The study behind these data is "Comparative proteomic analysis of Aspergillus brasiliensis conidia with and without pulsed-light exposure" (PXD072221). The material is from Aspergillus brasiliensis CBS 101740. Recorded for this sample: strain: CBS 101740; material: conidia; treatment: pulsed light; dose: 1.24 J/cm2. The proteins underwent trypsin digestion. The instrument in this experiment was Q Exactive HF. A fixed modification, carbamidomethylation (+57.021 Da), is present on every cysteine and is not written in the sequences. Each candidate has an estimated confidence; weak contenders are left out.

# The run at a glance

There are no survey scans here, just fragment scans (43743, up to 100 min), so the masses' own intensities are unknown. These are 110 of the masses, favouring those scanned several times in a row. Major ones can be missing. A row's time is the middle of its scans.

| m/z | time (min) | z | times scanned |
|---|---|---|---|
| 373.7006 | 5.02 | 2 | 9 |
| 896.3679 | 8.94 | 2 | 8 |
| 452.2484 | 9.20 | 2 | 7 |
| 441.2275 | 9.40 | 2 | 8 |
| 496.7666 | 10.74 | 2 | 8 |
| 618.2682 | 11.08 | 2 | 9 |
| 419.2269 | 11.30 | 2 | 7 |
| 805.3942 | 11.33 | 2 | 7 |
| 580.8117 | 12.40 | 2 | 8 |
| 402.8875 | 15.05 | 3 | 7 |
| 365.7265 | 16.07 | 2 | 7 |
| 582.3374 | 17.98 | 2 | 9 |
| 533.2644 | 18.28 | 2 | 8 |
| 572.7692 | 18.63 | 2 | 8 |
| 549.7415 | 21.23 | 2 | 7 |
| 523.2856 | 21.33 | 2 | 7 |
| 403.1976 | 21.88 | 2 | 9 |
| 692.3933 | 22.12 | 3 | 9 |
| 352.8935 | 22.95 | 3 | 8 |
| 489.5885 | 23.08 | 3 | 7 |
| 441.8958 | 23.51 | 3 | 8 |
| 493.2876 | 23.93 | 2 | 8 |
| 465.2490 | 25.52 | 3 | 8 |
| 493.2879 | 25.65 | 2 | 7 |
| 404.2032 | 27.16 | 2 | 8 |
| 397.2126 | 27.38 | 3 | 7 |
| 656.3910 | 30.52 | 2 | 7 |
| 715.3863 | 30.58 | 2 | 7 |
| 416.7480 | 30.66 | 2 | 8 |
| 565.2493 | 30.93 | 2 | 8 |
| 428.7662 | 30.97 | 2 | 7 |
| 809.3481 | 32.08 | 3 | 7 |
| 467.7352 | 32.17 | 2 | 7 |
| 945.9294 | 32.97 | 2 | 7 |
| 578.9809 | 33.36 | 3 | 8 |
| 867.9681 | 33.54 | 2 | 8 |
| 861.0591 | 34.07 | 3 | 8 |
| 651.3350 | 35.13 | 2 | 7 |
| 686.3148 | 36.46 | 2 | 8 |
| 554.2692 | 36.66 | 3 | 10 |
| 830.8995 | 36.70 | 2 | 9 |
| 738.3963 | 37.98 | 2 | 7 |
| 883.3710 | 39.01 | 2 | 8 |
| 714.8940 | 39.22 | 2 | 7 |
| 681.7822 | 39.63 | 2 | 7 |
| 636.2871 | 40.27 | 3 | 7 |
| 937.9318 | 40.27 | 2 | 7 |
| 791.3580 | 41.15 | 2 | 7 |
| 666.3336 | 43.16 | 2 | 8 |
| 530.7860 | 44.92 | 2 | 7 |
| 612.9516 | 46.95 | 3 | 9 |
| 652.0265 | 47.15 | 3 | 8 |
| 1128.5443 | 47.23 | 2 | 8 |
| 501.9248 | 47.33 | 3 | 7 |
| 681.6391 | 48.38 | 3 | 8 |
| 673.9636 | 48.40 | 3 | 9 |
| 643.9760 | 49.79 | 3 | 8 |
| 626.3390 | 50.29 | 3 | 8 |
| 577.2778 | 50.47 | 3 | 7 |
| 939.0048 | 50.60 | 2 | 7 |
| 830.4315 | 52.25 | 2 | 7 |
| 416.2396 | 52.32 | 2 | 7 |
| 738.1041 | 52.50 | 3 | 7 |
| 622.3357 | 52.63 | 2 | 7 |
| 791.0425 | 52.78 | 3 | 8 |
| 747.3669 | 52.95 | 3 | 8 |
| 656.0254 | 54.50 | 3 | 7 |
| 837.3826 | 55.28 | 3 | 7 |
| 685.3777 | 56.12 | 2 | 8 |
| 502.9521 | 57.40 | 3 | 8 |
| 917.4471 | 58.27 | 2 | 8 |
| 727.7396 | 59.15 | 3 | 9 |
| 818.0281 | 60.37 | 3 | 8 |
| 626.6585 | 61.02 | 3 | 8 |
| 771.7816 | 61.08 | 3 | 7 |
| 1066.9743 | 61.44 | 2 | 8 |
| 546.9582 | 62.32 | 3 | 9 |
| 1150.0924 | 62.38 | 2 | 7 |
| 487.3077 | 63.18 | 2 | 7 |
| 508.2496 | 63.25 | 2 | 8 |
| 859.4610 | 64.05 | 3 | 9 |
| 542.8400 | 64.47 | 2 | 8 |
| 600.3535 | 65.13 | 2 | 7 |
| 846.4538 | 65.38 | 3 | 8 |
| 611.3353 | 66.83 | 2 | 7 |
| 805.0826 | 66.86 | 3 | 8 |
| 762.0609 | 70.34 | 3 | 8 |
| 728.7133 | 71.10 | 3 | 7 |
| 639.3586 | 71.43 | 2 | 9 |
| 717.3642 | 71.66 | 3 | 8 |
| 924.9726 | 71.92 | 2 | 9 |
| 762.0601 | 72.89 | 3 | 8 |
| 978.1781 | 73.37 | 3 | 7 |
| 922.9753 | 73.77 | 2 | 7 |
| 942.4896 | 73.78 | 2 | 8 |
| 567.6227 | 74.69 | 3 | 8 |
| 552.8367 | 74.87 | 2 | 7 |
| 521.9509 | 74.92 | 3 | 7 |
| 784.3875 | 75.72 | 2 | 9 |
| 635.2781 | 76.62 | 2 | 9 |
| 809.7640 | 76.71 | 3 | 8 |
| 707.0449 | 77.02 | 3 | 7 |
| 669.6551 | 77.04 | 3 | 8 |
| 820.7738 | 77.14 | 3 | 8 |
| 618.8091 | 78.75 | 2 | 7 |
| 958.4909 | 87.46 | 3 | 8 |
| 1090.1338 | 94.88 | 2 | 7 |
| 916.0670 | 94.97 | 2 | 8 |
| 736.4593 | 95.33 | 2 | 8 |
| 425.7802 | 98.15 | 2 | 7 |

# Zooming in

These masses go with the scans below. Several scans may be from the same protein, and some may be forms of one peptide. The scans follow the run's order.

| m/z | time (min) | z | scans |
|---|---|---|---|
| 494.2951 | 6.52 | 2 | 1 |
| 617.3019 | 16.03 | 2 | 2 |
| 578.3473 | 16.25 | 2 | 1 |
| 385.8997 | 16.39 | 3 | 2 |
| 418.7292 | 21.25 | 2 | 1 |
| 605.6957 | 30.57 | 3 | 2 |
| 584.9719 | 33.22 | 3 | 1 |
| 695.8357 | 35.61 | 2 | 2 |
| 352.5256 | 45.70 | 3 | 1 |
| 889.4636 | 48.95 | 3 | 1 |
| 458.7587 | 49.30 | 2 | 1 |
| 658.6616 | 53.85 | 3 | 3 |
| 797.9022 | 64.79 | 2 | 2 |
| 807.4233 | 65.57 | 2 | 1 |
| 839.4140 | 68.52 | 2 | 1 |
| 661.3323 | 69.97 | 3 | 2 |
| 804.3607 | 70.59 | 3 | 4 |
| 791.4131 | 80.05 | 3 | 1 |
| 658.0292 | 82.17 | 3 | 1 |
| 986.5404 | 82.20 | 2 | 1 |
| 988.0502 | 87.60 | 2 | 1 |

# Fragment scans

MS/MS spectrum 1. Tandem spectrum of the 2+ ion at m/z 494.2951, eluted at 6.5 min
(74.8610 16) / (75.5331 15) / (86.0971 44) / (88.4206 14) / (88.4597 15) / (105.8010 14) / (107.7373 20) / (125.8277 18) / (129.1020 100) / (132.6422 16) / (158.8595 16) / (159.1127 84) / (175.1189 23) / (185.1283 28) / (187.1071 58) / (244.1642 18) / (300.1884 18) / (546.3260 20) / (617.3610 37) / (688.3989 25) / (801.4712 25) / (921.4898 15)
Proposed peptide: SVLAASSKPK
ID confidence: confident
Not ruled out: none in contention
Source protein: C-1-tetrahydrofolate synthase, cytoplasmic (ASPBRDRAFT_116680, A0A1L9UVK4)
Fragment matches:
86.0971  immonium L/I
129.1020  y_1-H2O
159.1127  a_2
185.1283  int. LA
187.1071  b_2
244.1642  y_2
300.1884  b_3
546.3260  y_5
617.3610  y_6
688.3989  y_7
801.4712  y_8

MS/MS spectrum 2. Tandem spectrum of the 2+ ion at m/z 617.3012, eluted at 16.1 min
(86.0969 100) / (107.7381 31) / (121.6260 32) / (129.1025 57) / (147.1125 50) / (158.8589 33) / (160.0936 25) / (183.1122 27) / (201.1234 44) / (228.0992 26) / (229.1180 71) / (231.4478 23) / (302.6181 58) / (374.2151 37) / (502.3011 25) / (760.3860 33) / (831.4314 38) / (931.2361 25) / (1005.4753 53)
Proposed peptide: LDSSAEEVNAAK
ID confidence: probable
Not ruled out: none in contention
Source protein: 60S ribosomal protein L13 (ASPBRDRAFT_49821, A0A1L9UYP9)
Fragment matches:
86.0969  immonium L/I
129.1025  y_1-H2O
147.1125  y_1
201.1234  a_2
229.1180  b_2
502.3011  y_5
760.3860  y_7
831.4314  y_8
1005.4753  y_10

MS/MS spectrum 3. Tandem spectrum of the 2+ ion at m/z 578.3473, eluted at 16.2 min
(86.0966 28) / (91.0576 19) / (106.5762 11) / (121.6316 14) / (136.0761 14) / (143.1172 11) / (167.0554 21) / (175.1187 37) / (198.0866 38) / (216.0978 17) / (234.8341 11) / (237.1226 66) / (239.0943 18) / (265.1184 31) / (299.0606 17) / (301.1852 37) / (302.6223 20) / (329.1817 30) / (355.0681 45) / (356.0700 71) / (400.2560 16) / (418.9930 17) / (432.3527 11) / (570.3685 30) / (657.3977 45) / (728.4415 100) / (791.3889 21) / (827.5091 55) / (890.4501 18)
Proposed peptide: GTGLVASPAVKR
ID confidence: confident
Not ruled out: none in contention
Source protein: Small ribosomal subunit protein uS5 (ASPBRDRAFT_137768, A0A1L9U4B5)
Fragment matches:
86.0966  immonium L/I
175.1187  y_1
198.0866  b_3-H2O
216.0978  b_3
301.1852  a_4
329.1817  b_4
570.3685  y_5
657.3977  y_6
728.4415  y_7
827.5091  y_8

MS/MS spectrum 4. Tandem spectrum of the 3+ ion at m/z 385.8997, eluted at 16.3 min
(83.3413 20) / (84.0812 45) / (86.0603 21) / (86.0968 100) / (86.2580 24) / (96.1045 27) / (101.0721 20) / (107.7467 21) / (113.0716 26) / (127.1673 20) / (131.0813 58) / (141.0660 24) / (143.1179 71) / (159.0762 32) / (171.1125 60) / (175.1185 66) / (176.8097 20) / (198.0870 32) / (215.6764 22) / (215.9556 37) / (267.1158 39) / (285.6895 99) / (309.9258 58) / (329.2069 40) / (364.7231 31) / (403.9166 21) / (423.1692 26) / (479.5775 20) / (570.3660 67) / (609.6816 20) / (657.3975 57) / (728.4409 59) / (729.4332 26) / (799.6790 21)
The same neutral mass as scan 3, at another charge and at about the same time. Shared peaks include scan 3's y_1, y_5, y_6 and y_7.
Proposed peptide: GTGLVASPAVKR
ID confidence: probable
Not ruled out: none in contention
Source protein: Small ribosomal subunit protein uS5 (ASPBRDRAFT_137768, A0A1L9U4B5)
Fragment matches:
84.0812  immonium K-NH3
86.0968  immonium L/I
131.0813  a_2
141.0660  b_2-H2O
143.1179  int. GL-CO
159.0762  b_2
171.1125  int. GL
175.1185  y_1
198.0870  b_3-H2O
285.6895  y_5++
329.2069  y_6++
364.7231  y_7++
570.3660  y_5
657.3975  y_6
728.4409  y_7

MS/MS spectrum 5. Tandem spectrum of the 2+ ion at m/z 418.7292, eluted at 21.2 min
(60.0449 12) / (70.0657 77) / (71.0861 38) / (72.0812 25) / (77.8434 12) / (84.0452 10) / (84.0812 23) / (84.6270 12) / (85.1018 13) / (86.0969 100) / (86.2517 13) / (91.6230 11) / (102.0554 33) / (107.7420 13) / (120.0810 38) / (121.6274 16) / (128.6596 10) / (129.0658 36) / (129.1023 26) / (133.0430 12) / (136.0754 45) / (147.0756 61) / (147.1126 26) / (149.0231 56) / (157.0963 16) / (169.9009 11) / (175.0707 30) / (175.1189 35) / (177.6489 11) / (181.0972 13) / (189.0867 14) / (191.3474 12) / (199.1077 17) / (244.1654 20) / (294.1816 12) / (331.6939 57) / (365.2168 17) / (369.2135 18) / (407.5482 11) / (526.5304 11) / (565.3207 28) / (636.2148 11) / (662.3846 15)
Proposed peptide: SSPTVAFK
ID confidence: probable
Not ruled out: none in contention
Source protein: MHD domain-containing protein (ASPBRDRAFT_53717, A0A1L9UPM9)
Fragment matches:
60.0449  a_1
70.0657  immonium P
72.0812  immonium V
84.0812  immonium K-NH3
120.0810  immonium F
129.1023  y_1-H2O
147.0756  a_2
147.1126  y_1
175.0707  b_2
294.1816  y_2
331.6939  y_6++
365.2168  y_3
369.2135  int. PTVA
662.3846  y_6

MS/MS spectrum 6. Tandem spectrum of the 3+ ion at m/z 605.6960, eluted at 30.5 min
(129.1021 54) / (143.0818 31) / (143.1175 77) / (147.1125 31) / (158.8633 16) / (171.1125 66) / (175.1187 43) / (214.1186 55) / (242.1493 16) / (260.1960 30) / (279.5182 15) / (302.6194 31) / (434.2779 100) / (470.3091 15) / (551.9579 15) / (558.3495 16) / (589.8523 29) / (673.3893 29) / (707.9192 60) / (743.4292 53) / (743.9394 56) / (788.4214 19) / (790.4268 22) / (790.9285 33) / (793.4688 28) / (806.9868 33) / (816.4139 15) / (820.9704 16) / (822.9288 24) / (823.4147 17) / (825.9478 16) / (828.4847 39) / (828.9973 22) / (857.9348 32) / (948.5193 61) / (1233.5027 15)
Proposed peptide: AAAVAPRPVDQLRPVVR
ID confidence: probable
Not ruled out: none in contention
Source protein: 60S ribosomal protein L13 (ASPBRDRAFT_49821, A0A1L9UYP9)
Fragment matches:
143.0818  b_2
143.1175  int. AV-CO
171.1125  int. AV
175.1187  y_1
214.1186  b_3
242.1493  int. QL
434.2779  y_7++
470.3091  y_4
589.8523  y_10++
673.3893  b_13++
707.9192  y_12-NH3++
743.4292  y_13-NH3++
820.9704  b_16++
828.4847  y_15-NH3++
948.5193  b_10

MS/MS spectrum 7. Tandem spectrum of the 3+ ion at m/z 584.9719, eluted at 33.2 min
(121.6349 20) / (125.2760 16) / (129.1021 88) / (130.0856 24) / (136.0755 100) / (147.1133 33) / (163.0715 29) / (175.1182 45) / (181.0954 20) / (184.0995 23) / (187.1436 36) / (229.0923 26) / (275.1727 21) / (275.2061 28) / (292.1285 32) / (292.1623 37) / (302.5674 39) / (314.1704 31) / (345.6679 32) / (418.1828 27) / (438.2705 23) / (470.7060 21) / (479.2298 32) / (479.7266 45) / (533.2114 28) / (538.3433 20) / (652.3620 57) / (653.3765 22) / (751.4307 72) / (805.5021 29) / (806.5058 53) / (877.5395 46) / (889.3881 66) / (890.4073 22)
Proposed peptide: GGGDRQFNGLVDVYKK
ID confidence: probable
Not ruled out: none in contention
Source protein: ADP/ATP translocase (ASPBRDRAFT_44794, A0A1L9UFY7)
Fragment matches:
129.1021  y_1-H2O
130.0856  y_1-NH3
136.0755  immonium Y
147.1133  y_1
275.2061  y_2
314.1704  int. VDV
438.2705  y_3
652.3620  y_5
751.4307  y_6
889.3881  b_9

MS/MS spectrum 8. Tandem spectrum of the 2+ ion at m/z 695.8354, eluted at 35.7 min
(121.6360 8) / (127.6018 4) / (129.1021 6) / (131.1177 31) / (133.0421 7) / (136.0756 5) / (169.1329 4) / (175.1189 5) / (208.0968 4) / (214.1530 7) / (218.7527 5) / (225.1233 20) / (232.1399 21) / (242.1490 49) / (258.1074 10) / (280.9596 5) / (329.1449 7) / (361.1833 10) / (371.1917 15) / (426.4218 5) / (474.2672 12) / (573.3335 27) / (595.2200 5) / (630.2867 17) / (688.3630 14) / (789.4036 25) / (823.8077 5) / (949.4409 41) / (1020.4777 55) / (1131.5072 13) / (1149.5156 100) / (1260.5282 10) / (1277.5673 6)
Proposed peptide: IQEACTDVLEGR
ID confidence: confident
Not ruled out: none in contention
Source protein: Enoyl reductase (ER) domain-containing protein (ASPBRDRAFT_28578, A0A1L9UNP7)
Fragment matches:
133.0421  immonium C(cam)
175.1189  y_1
214.1530  a_2
225.1233  b_2-NH3
232.1399  y_2
242.1490  b_2
258.1074  int. QE
329.1449  int. QEA
361.1833  y_3
371.1917  b_3
474.2672  y_4
573.3335  y_5
630.2867  y_11-H2O++
688.3630  y_6
789.4036  y_7
949.4409  y_8
1020.4777  y_9
1131.5072  y_10-H2O
1149.5156  y_10
1277.5673  y_11

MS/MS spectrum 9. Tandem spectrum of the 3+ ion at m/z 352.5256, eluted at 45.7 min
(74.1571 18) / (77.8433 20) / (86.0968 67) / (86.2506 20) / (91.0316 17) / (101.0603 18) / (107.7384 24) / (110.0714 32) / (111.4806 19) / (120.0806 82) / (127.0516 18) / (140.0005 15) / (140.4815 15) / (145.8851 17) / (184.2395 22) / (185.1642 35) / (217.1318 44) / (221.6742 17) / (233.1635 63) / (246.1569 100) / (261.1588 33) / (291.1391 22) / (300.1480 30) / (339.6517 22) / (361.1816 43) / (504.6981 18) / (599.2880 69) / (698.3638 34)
Proposed peptide: FAHVGSVPNK
ID confidence: likely
Not ruled out: none in contention
Source protein: Amidohydrolase-related domain-containing protein (ASPBRDRAFT_46048, A0A1L9UDE8), if the peptide is right
Fragment matches:
110.0714  immonium H
120.0806  immonium F
261.1588  y_2
300.1480  b_6++
599.2880  b_6
698.3638  b_7

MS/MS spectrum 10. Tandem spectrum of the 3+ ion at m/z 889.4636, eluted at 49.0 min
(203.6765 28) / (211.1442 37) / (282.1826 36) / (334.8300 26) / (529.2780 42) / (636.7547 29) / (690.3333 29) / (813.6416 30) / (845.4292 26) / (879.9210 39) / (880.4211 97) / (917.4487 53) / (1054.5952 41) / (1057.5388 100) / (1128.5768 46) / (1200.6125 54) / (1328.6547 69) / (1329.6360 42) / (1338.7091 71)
Proposed peptide: FIADRDQAPSVQPIAPGVQEETAVK
ID confidence: possible
Not ruled out: none in contention
Source protein: Dihydrolipoamide acetyltransferase component of pyruvate dehydrogenase complex (ASPBRDRAFT_46026, A0A1L9UDD2), if the peptide is right
Fragment matches:
211.1442  int. PI
282.1826  int. PIA
529.2780  y_10++
845.4292  b_16-NH3++
917.4487  b_8
1057.5388  y_10
1128.5768  y_11
1200.6125  b_11
1328.6547  b_12
1338.7091  y_13

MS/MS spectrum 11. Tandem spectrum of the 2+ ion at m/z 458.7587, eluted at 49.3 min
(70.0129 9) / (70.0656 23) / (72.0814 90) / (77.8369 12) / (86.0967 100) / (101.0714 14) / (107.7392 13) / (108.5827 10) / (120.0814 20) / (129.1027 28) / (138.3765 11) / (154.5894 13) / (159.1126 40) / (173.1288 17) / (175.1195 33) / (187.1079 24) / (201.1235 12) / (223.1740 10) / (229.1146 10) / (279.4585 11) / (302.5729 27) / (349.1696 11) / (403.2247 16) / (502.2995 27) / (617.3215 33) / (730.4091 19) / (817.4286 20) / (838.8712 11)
Proposed peptide: VSLDVLDR
ID confidence: confident
Not ruled out: none in contention
Source protein: C-1-tetrahydrofolate synthase, cytoplasmic (ASPBRDRAFT_116680, A0A1L9UVK4)
Fragment matches:
72.0814  immonium V
86.0967  immonium L/I
159.1126  a_2
173.1288  int. SL-CO
175.1195  y_1
187.1079  b_2
201.1235  int. SL
403.2247  y_3
502.2995  y_4
617.3215  y_5
730.4091  y_6
817.4286  y_7

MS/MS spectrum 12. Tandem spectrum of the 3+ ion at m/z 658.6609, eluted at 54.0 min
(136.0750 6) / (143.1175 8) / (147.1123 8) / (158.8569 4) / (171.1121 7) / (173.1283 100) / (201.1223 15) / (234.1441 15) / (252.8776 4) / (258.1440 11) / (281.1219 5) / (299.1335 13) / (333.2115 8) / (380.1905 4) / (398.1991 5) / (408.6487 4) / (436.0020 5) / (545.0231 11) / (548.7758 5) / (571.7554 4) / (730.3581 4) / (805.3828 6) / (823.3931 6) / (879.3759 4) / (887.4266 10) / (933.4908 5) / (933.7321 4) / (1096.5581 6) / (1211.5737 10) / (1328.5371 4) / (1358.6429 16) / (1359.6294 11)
Proposed peptide: SLGASTVFDYKDDEIVSK
ID confidence: confident
Not ruled out: none in contention
Source protein: Enoyl reductase (ER) domain-containing protein (ASPBRDRAFT_28578, A0A1L9UNP7)
Fragment matches:
136.0750  immonium Y
143.1175  int. LG-CO
147.1123  y_1
171.1121  int. LG
173.1283  a_2
201.1223  b_2
234.1441  y_2
258.1440  b_3
333.2115  y_3
398.1991  b_5-H2O
548.7758  y_9++
805.3828  y_7
823.3931  y_14++
887.4266  y_16++
933.4908  y_8
1211.5737  y_10
1358.6429  y_11

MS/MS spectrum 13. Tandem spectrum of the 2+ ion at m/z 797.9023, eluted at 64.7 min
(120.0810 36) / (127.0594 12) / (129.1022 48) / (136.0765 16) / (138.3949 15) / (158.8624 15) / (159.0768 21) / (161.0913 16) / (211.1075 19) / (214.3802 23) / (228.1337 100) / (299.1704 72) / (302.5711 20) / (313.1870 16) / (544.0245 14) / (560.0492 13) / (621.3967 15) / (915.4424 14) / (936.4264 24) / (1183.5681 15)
Proposed peptide: VQAISDYEKELASAA
ID confidence: probable
Not ruled out: none in contention
Source protein: Ribose 5-phosphate isomerase (ASPBRDRAFT_38925, A0A1L9UXU9)
Fragment matches:
136.0765  immonium Y
159.0768  int. AS
161.0913  y_2
211.1075  b_2-NH3
228.1337  b_2
299.1704  b_3
313.1870  int. QAI
1183.5681  y_11

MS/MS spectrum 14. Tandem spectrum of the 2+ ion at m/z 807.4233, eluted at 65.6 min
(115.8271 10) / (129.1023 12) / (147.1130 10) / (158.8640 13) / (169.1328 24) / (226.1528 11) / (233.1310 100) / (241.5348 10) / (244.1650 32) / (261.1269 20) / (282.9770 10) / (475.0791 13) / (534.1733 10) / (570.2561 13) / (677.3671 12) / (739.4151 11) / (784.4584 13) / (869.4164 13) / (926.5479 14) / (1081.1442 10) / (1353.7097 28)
Proposed peptide: M(+15.99)LPSNEAAWILQPK
ID confidence: probable
Not ruled out: none in contention
Source protein: Enoyl reductase (ER) domain-containing protein (ASPBRDRAFT_28578, A0A1L9UNP7)
Fragment matches:
129.1023  y_1-H2O
147.1130  y_1
226.1528  y_2-H2O
233.1310  a_2
244.1650  y_2
261.1269  b_2
570.2561  int. PSNEAA
677.3671  y_12++
784.4584  y_6
926.5479  y_8
1353.7097  y_12

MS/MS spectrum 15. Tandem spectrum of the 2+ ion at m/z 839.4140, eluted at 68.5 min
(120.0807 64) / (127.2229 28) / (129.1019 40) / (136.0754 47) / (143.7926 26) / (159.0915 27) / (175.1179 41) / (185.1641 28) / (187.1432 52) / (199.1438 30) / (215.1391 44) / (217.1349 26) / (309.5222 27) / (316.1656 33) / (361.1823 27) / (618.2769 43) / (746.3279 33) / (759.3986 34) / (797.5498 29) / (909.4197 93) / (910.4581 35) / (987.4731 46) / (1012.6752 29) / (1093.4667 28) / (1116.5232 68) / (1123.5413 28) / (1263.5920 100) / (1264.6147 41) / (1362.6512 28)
Proposed peptide: APFVFEQLQAADEGR
ID confidence: confident
Not ruled out: none in contention
Source protein: MHD domain-containing protein (ASPBRDRAFT_53717, A0A1L9UPM9)
Fragment matches:
120.0807  immonium F
175.1179  y_1
316.1656  b_3
361.1823  y_3
618.2769  y_6
746.3279  y_7
987.4731  y_9
1116.5232  y_10
1263.5920  y_11
1362.6512  y_12

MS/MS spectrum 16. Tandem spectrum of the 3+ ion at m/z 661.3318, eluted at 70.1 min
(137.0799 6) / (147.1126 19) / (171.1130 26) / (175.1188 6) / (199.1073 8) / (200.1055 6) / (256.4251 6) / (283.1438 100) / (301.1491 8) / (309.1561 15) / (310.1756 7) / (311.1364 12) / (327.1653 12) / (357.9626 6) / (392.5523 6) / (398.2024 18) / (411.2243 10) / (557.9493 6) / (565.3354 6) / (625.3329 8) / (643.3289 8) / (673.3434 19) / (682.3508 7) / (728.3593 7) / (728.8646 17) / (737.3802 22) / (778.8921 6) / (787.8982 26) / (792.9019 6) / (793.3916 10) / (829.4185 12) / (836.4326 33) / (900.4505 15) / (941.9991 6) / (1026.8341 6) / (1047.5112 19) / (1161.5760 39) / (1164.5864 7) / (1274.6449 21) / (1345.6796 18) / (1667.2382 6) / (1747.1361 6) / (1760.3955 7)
Proposed peptide: YFPTQALNFAFRDTYK
ID confidence: confident
Not ruled out: none in contention
Source protein: ADP/ATP translocase (ASPBRDRAFT_44794, A0A1L9UFY7)
Fragment matches:
147.1126  y_1
171.1130  int. PT-CO
199.1073  int. PT
283.1438  a_2
301.1491  int. TQA
309.1561  int. PTQ-H2O
310.1756  y_2
311.1364  b_2
327.1653  int. PTQ
398.2024  int. PTQA
411.2243  y_3
557.9493  y_14+++
625.3329  int. PTQALN
673.3434  y_11++
682.3508  y_5
728.3593  y_12-H2O++
728.8646  b_12++
737.3802  y_12++
778.8921  y_13-H2O++
787.8982  y_13++
829.4185  y_6
836.4326  y_14++
900.4505  y_7
1047.5112  y_8
1161.5760  y_9
1274.6449  y_10
1345.6796  y_11

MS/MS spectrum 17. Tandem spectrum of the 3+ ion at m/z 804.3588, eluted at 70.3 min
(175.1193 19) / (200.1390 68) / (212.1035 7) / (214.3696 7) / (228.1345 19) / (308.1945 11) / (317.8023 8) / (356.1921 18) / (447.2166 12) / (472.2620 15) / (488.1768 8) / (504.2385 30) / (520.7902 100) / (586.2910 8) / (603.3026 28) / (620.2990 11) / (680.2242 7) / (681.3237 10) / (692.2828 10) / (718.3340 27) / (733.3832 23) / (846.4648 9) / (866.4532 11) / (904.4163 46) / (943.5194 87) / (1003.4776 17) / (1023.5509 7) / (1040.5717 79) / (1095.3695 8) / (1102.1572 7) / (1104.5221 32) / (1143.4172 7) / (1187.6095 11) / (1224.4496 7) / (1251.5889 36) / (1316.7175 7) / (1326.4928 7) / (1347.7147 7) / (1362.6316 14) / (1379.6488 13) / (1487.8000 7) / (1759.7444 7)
Proposed peptide: HMLGMGAEYSEM(+15.99)DLPLTESGAR
ID confidence: unlikely
Not ruled out: HMLGM(+15.99)GAEYSEMDLPLTESGAR (unlikely); HM(+15.99)LGMGAEYSEMDLPLTESGAR (unlikely); HMLGMGAEYSEM(+15.99)DPLLTESGAR (unlikely)
Source protein: Phospholipid-transporting ATPase (ASPBRDRAFT_200076, A0A1L9U6Q9), if the peptide is right
Fragment matches, taking the likeliest candidate:
175.1193  y_1
472.2620  y_9++
620.2990  y_6
733.3832  y_7
943.5194  y_9
Probably co-isolated: NIQFTVWDVGGQDK [z=2] - b_2 228.1345, b_3 356.1921, y_4 447.2166, y_5 504.2385, y_7 718.3340, y_8 904.4163, y_9 1003.4776, y_12 1379.6488

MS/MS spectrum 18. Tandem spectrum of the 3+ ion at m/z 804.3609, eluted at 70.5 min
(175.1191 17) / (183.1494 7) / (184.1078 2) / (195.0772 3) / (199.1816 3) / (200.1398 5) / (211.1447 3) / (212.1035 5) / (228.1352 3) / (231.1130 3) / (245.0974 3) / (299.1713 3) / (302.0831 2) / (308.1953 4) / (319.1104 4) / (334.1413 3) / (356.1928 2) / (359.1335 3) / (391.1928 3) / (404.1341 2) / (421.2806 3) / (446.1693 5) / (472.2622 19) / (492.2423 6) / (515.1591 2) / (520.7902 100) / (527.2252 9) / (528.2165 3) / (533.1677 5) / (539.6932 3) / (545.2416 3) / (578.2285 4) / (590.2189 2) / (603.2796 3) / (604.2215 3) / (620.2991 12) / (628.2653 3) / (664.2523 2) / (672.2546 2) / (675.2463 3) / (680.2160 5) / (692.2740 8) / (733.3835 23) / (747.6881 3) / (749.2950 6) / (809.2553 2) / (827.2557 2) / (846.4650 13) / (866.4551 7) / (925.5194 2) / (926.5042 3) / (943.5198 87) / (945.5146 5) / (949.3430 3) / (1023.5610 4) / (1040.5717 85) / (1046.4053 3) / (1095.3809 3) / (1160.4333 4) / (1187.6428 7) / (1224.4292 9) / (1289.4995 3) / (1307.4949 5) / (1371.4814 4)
Proposed peptide: HM(+15.99)LGMGAEYSEMDPLLTESGAR
ID confidence: possible
Not ruled out: HMLGM(+15.99)GAEYSEMDLPLTESGAR (unlikely); HM(+15.99)LGMGAEYSEMDLPLTESGAR (unlikely); HMLGMGAEYSEM(+15.99)DLPLTESGAR (unlikely)
Fragment matches, taking the likeliest candidate:
175.1191  y_1
472.2622  y_9++
620.2991  y_6
733.3835  y_7
846.4650  y_8
943.5198  y_9

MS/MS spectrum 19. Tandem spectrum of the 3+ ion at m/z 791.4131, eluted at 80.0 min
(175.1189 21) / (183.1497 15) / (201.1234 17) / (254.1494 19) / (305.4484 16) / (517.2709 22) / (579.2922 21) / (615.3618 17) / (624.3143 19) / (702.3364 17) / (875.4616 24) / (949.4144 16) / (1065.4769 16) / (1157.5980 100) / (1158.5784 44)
Proposed peptide: QEYPALLASLQPGQATSVLNDR picked at isotope +1
ID confidence: possible
Not ruled out: none in contention
Source protein: MHD domain-containing protein (ASPBRDRAFT_53717, A0A1L9UPM9), if the peptide is right
Fragment matches:
175.1189  y_1
201.1234  int. SL
517.2709  y_4
579.2922  y_11++
702.3364  b_6
875.4616  y_8
1157.5980  y_11

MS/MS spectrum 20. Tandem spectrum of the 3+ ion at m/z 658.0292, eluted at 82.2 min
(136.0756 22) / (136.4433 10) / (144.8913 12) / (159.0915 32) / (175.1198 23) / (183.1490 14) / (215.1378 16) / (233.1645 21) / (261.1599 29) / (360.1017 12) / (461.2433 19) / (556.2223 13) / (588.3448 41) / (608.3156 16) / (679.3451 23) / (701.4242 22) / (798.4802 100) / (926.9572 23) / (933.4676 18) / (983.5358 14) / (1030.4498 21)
Proposed peptide: FLVTLDEDLQPLTVNVR
ID confidence: probable
Not ruled out: none in contention
Source protein: 26S proteasome regulatory subunit RPN1 (ASPBRDRAFT_128498, A0A1L9UFP5)
Fragment matches:
175.1198  y_1
215.1378  int. TL
233.1645  a_2
261.1599  b_2
360.1017  int. DED
588.3448  y_5
701.4242  y_6
798.4802  y_7
933.4676  b_8

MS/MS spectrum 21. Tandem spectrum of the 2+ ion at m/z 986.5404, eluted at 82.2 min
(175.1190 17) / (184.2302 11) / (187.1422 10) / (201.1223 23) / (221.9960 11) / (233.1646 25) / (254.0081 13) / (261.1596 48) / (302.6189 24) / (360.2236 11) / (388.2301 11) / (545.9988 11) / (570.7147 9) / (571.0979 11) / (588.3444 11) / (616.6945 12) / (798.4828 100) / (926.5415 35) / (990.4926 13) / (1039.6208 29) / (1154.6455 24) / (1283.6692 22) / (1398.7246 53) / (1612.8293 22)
The same neutral mass as scan 20, in a different charge state and at about the same time. Recurring here: that scan's b_2, y_1, y_5 and y_7.
Proposed peptide: FLVTLDEDLQPLTVNVR
ID confidence: confident
Not ruled out: none in contention
Source protein: 26S proteasome regulatory subunit RPN1 (ASPBRDRAFT_128498, A0A1L9UFP5)
Fragment matches:
175.1190  y_1
201.1223  int. VT
233.1646  a_2
261.1596  b_2
360.2236  b_3
388.2301  y_3
588.3444  y_5
798.4828  y_7
926.5415  y_8
1039.6208  y_9
1154.6455  y_10
1398.7246  y_12

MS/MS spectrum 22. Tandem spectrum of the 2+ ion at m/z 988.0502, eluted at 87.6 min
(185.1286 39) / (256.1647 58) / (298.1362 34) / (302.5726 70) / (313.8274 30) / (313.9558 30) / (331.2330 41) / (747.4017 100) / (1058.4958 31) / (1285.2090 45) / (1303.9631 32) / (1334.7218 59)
Proposed peptide: IAAVEGVDVLFIGPFDLAK picked at isotope +1
ID confidence: probable
Not ruled out: none in contention
Source protein: HpcH/HpaI aldolase/citrate lyase domain-containing protein (ASPBRDRAFT_129379, A0A1L9UFM7)
Fragment matches:
185.1286  b_2
256.1647  b_3
331.2330  y_3
747.4017  y_7
1334.7218  y_12

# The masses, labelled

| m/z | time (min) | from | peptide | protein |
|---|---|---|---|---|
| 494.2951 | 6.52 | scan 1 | SVLAASSKPK | C-1-tetrahydrofolate synthase, cytoplasmic (A0A1L9UVK4) |
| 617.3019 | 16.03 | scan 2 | LDSSAEEVNAAK | 60S ribosomal protein L13 (A0A1L9UYP9) |
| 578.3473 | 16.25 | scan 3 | GTGLVASPAVKR | Small ribosomal subunit protein uS5 (A0A1L9U4B5) |
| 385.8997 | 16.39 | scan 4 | GTGLVASPAVKR | Small ribosomal subunit protein uS5 (A0A1L9U4B5) |
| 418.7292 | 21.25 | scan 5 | SSPTVAFK | MHD domain-containing protein (A0A1L9UPM9) |
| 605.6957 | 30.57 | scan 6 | AAAVAPRPVDQLRPVVR | 60S ribosomal protein L13 (A0A1L9UYP9) |
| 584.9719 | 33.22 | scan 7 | GGGDRQFNGLVDVYKK | ADP/ATP translocase (A0A1L9UFY7) |
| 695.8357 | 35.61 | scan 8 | IQEACTDVLEGR | Enoyl reductase (ER) domain-containing protein (A0A1L9UNP7) |
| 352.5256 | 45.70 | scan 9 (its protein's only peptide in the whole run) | FAHVGSVPNK (uncertain) | Amidohydrolase-related domain-containing protein (A0A1L9UDE8), if the peptide is right (rests on one peptide) |
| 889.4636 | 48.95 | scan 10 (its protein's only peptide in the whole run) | FIADRDQAPSVQPIAPGVQEETAVK (uncertain) | Dihydrolipoamide acetyltransferase component of pyruvate dehydrogenase complex (A0A1L9UDD2), if the peptide is right (rests on one peptide) |
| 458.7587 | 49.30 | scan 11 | VSLDVLDR | C-1-tetrahydrofolate synthase, cytoplasmic (A0A1L9UVK4) |
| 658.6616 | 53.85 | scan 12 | SLGASTVFDYKDDEIVSK | Enoyl reductase (ER) domain-containing protein (A0A1L9UNP7) |
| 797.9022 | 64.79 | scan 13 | VQAISDYEKELASAA | Ribose 5-phosphate isomerase (A0A1L9UXU9) |
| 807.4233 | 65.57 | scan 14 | M(+15.99)LPSNEAAWILQPK | Enoyl reductase (ER) domain-containing protein (A0A1L9UNP7) |
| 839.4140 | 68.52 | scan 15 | APFVFEQLQAADEGR | MHD domain-containing protein (A0A1L9UPM9) |
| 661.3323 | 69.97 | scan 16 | YFPTQALNFAFRDTYK | ADP/ATP translocase (A0A1L9UFY7) |
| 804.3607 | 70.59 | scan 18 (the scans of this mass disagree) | HM(+15.99)LGMGAEYSEMDPLLTESGAR (only a guess) | - |
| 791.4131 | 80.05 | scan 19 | QEYPALLASLQPGQATSVLNDR picked at isotope +1 (uncertain) | MHD domain-containing protein (A0A1L9UPM9), if the peptide is right |
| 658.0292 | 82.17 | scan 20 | FLVTLDEDLQPLTVNVR | 26S proteasome regulatory subunit RPN1 (A0A1L9UFP5) |
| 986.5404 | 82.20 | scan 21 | FLVTLDEDLQPLTVNVR | 26S proteasome regulatory subunit RPN1 (A0A1L9UFP5) |
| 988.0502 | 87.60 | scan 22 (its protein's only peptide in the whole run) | IAAVEGVDVLFIGPFDLAK picked at isotope +1 | HpcH/HpaI aldolase/citrate lyase domain-containing protein (A0A1L9UFM7) (rests on one peptide) |

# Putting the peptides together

- Scans 1 and 11: 2 peptides of C-1-tetrahydrofolate synthase, cytoplasmic (ASPBRDRAFT_116680, A0A1L9UVK4). These scans cover residues 350-357 and 805-814 of its 939 residues.
- Scans 2 and 6: 2 peptides of 60S ribosomal protein L13 (ASPBRDRAFT_49821, A0A1L9UYP9). These scans cover residues 43-59 and 136-147 of its 225 residues.
- Scans 5 and 15: 2 peptides of MHD domain-containing protein (ASPBRDRAFT_53717, A0A1L9UPM9). These scans cover residues 173-187 and 660-667 of its 860 residues. Scan 19 may belong here too.
- Scans 7 and 16: 2 peptides of ADP/ATP translocase (ASPBRDRAFT_44794, A0A1L9UFY7). These scans cover residues 41-56 and 109-124 of its 267 residues.
- Scans 8, 12 and 14: 3 peptides of Enoyl reductase (ER) domain-containing protein (ASPBRDRAFT_28578, A0A1L9UNP7). These scans cover residues 1-14, 195-212 and 313-324 of its 338 residues.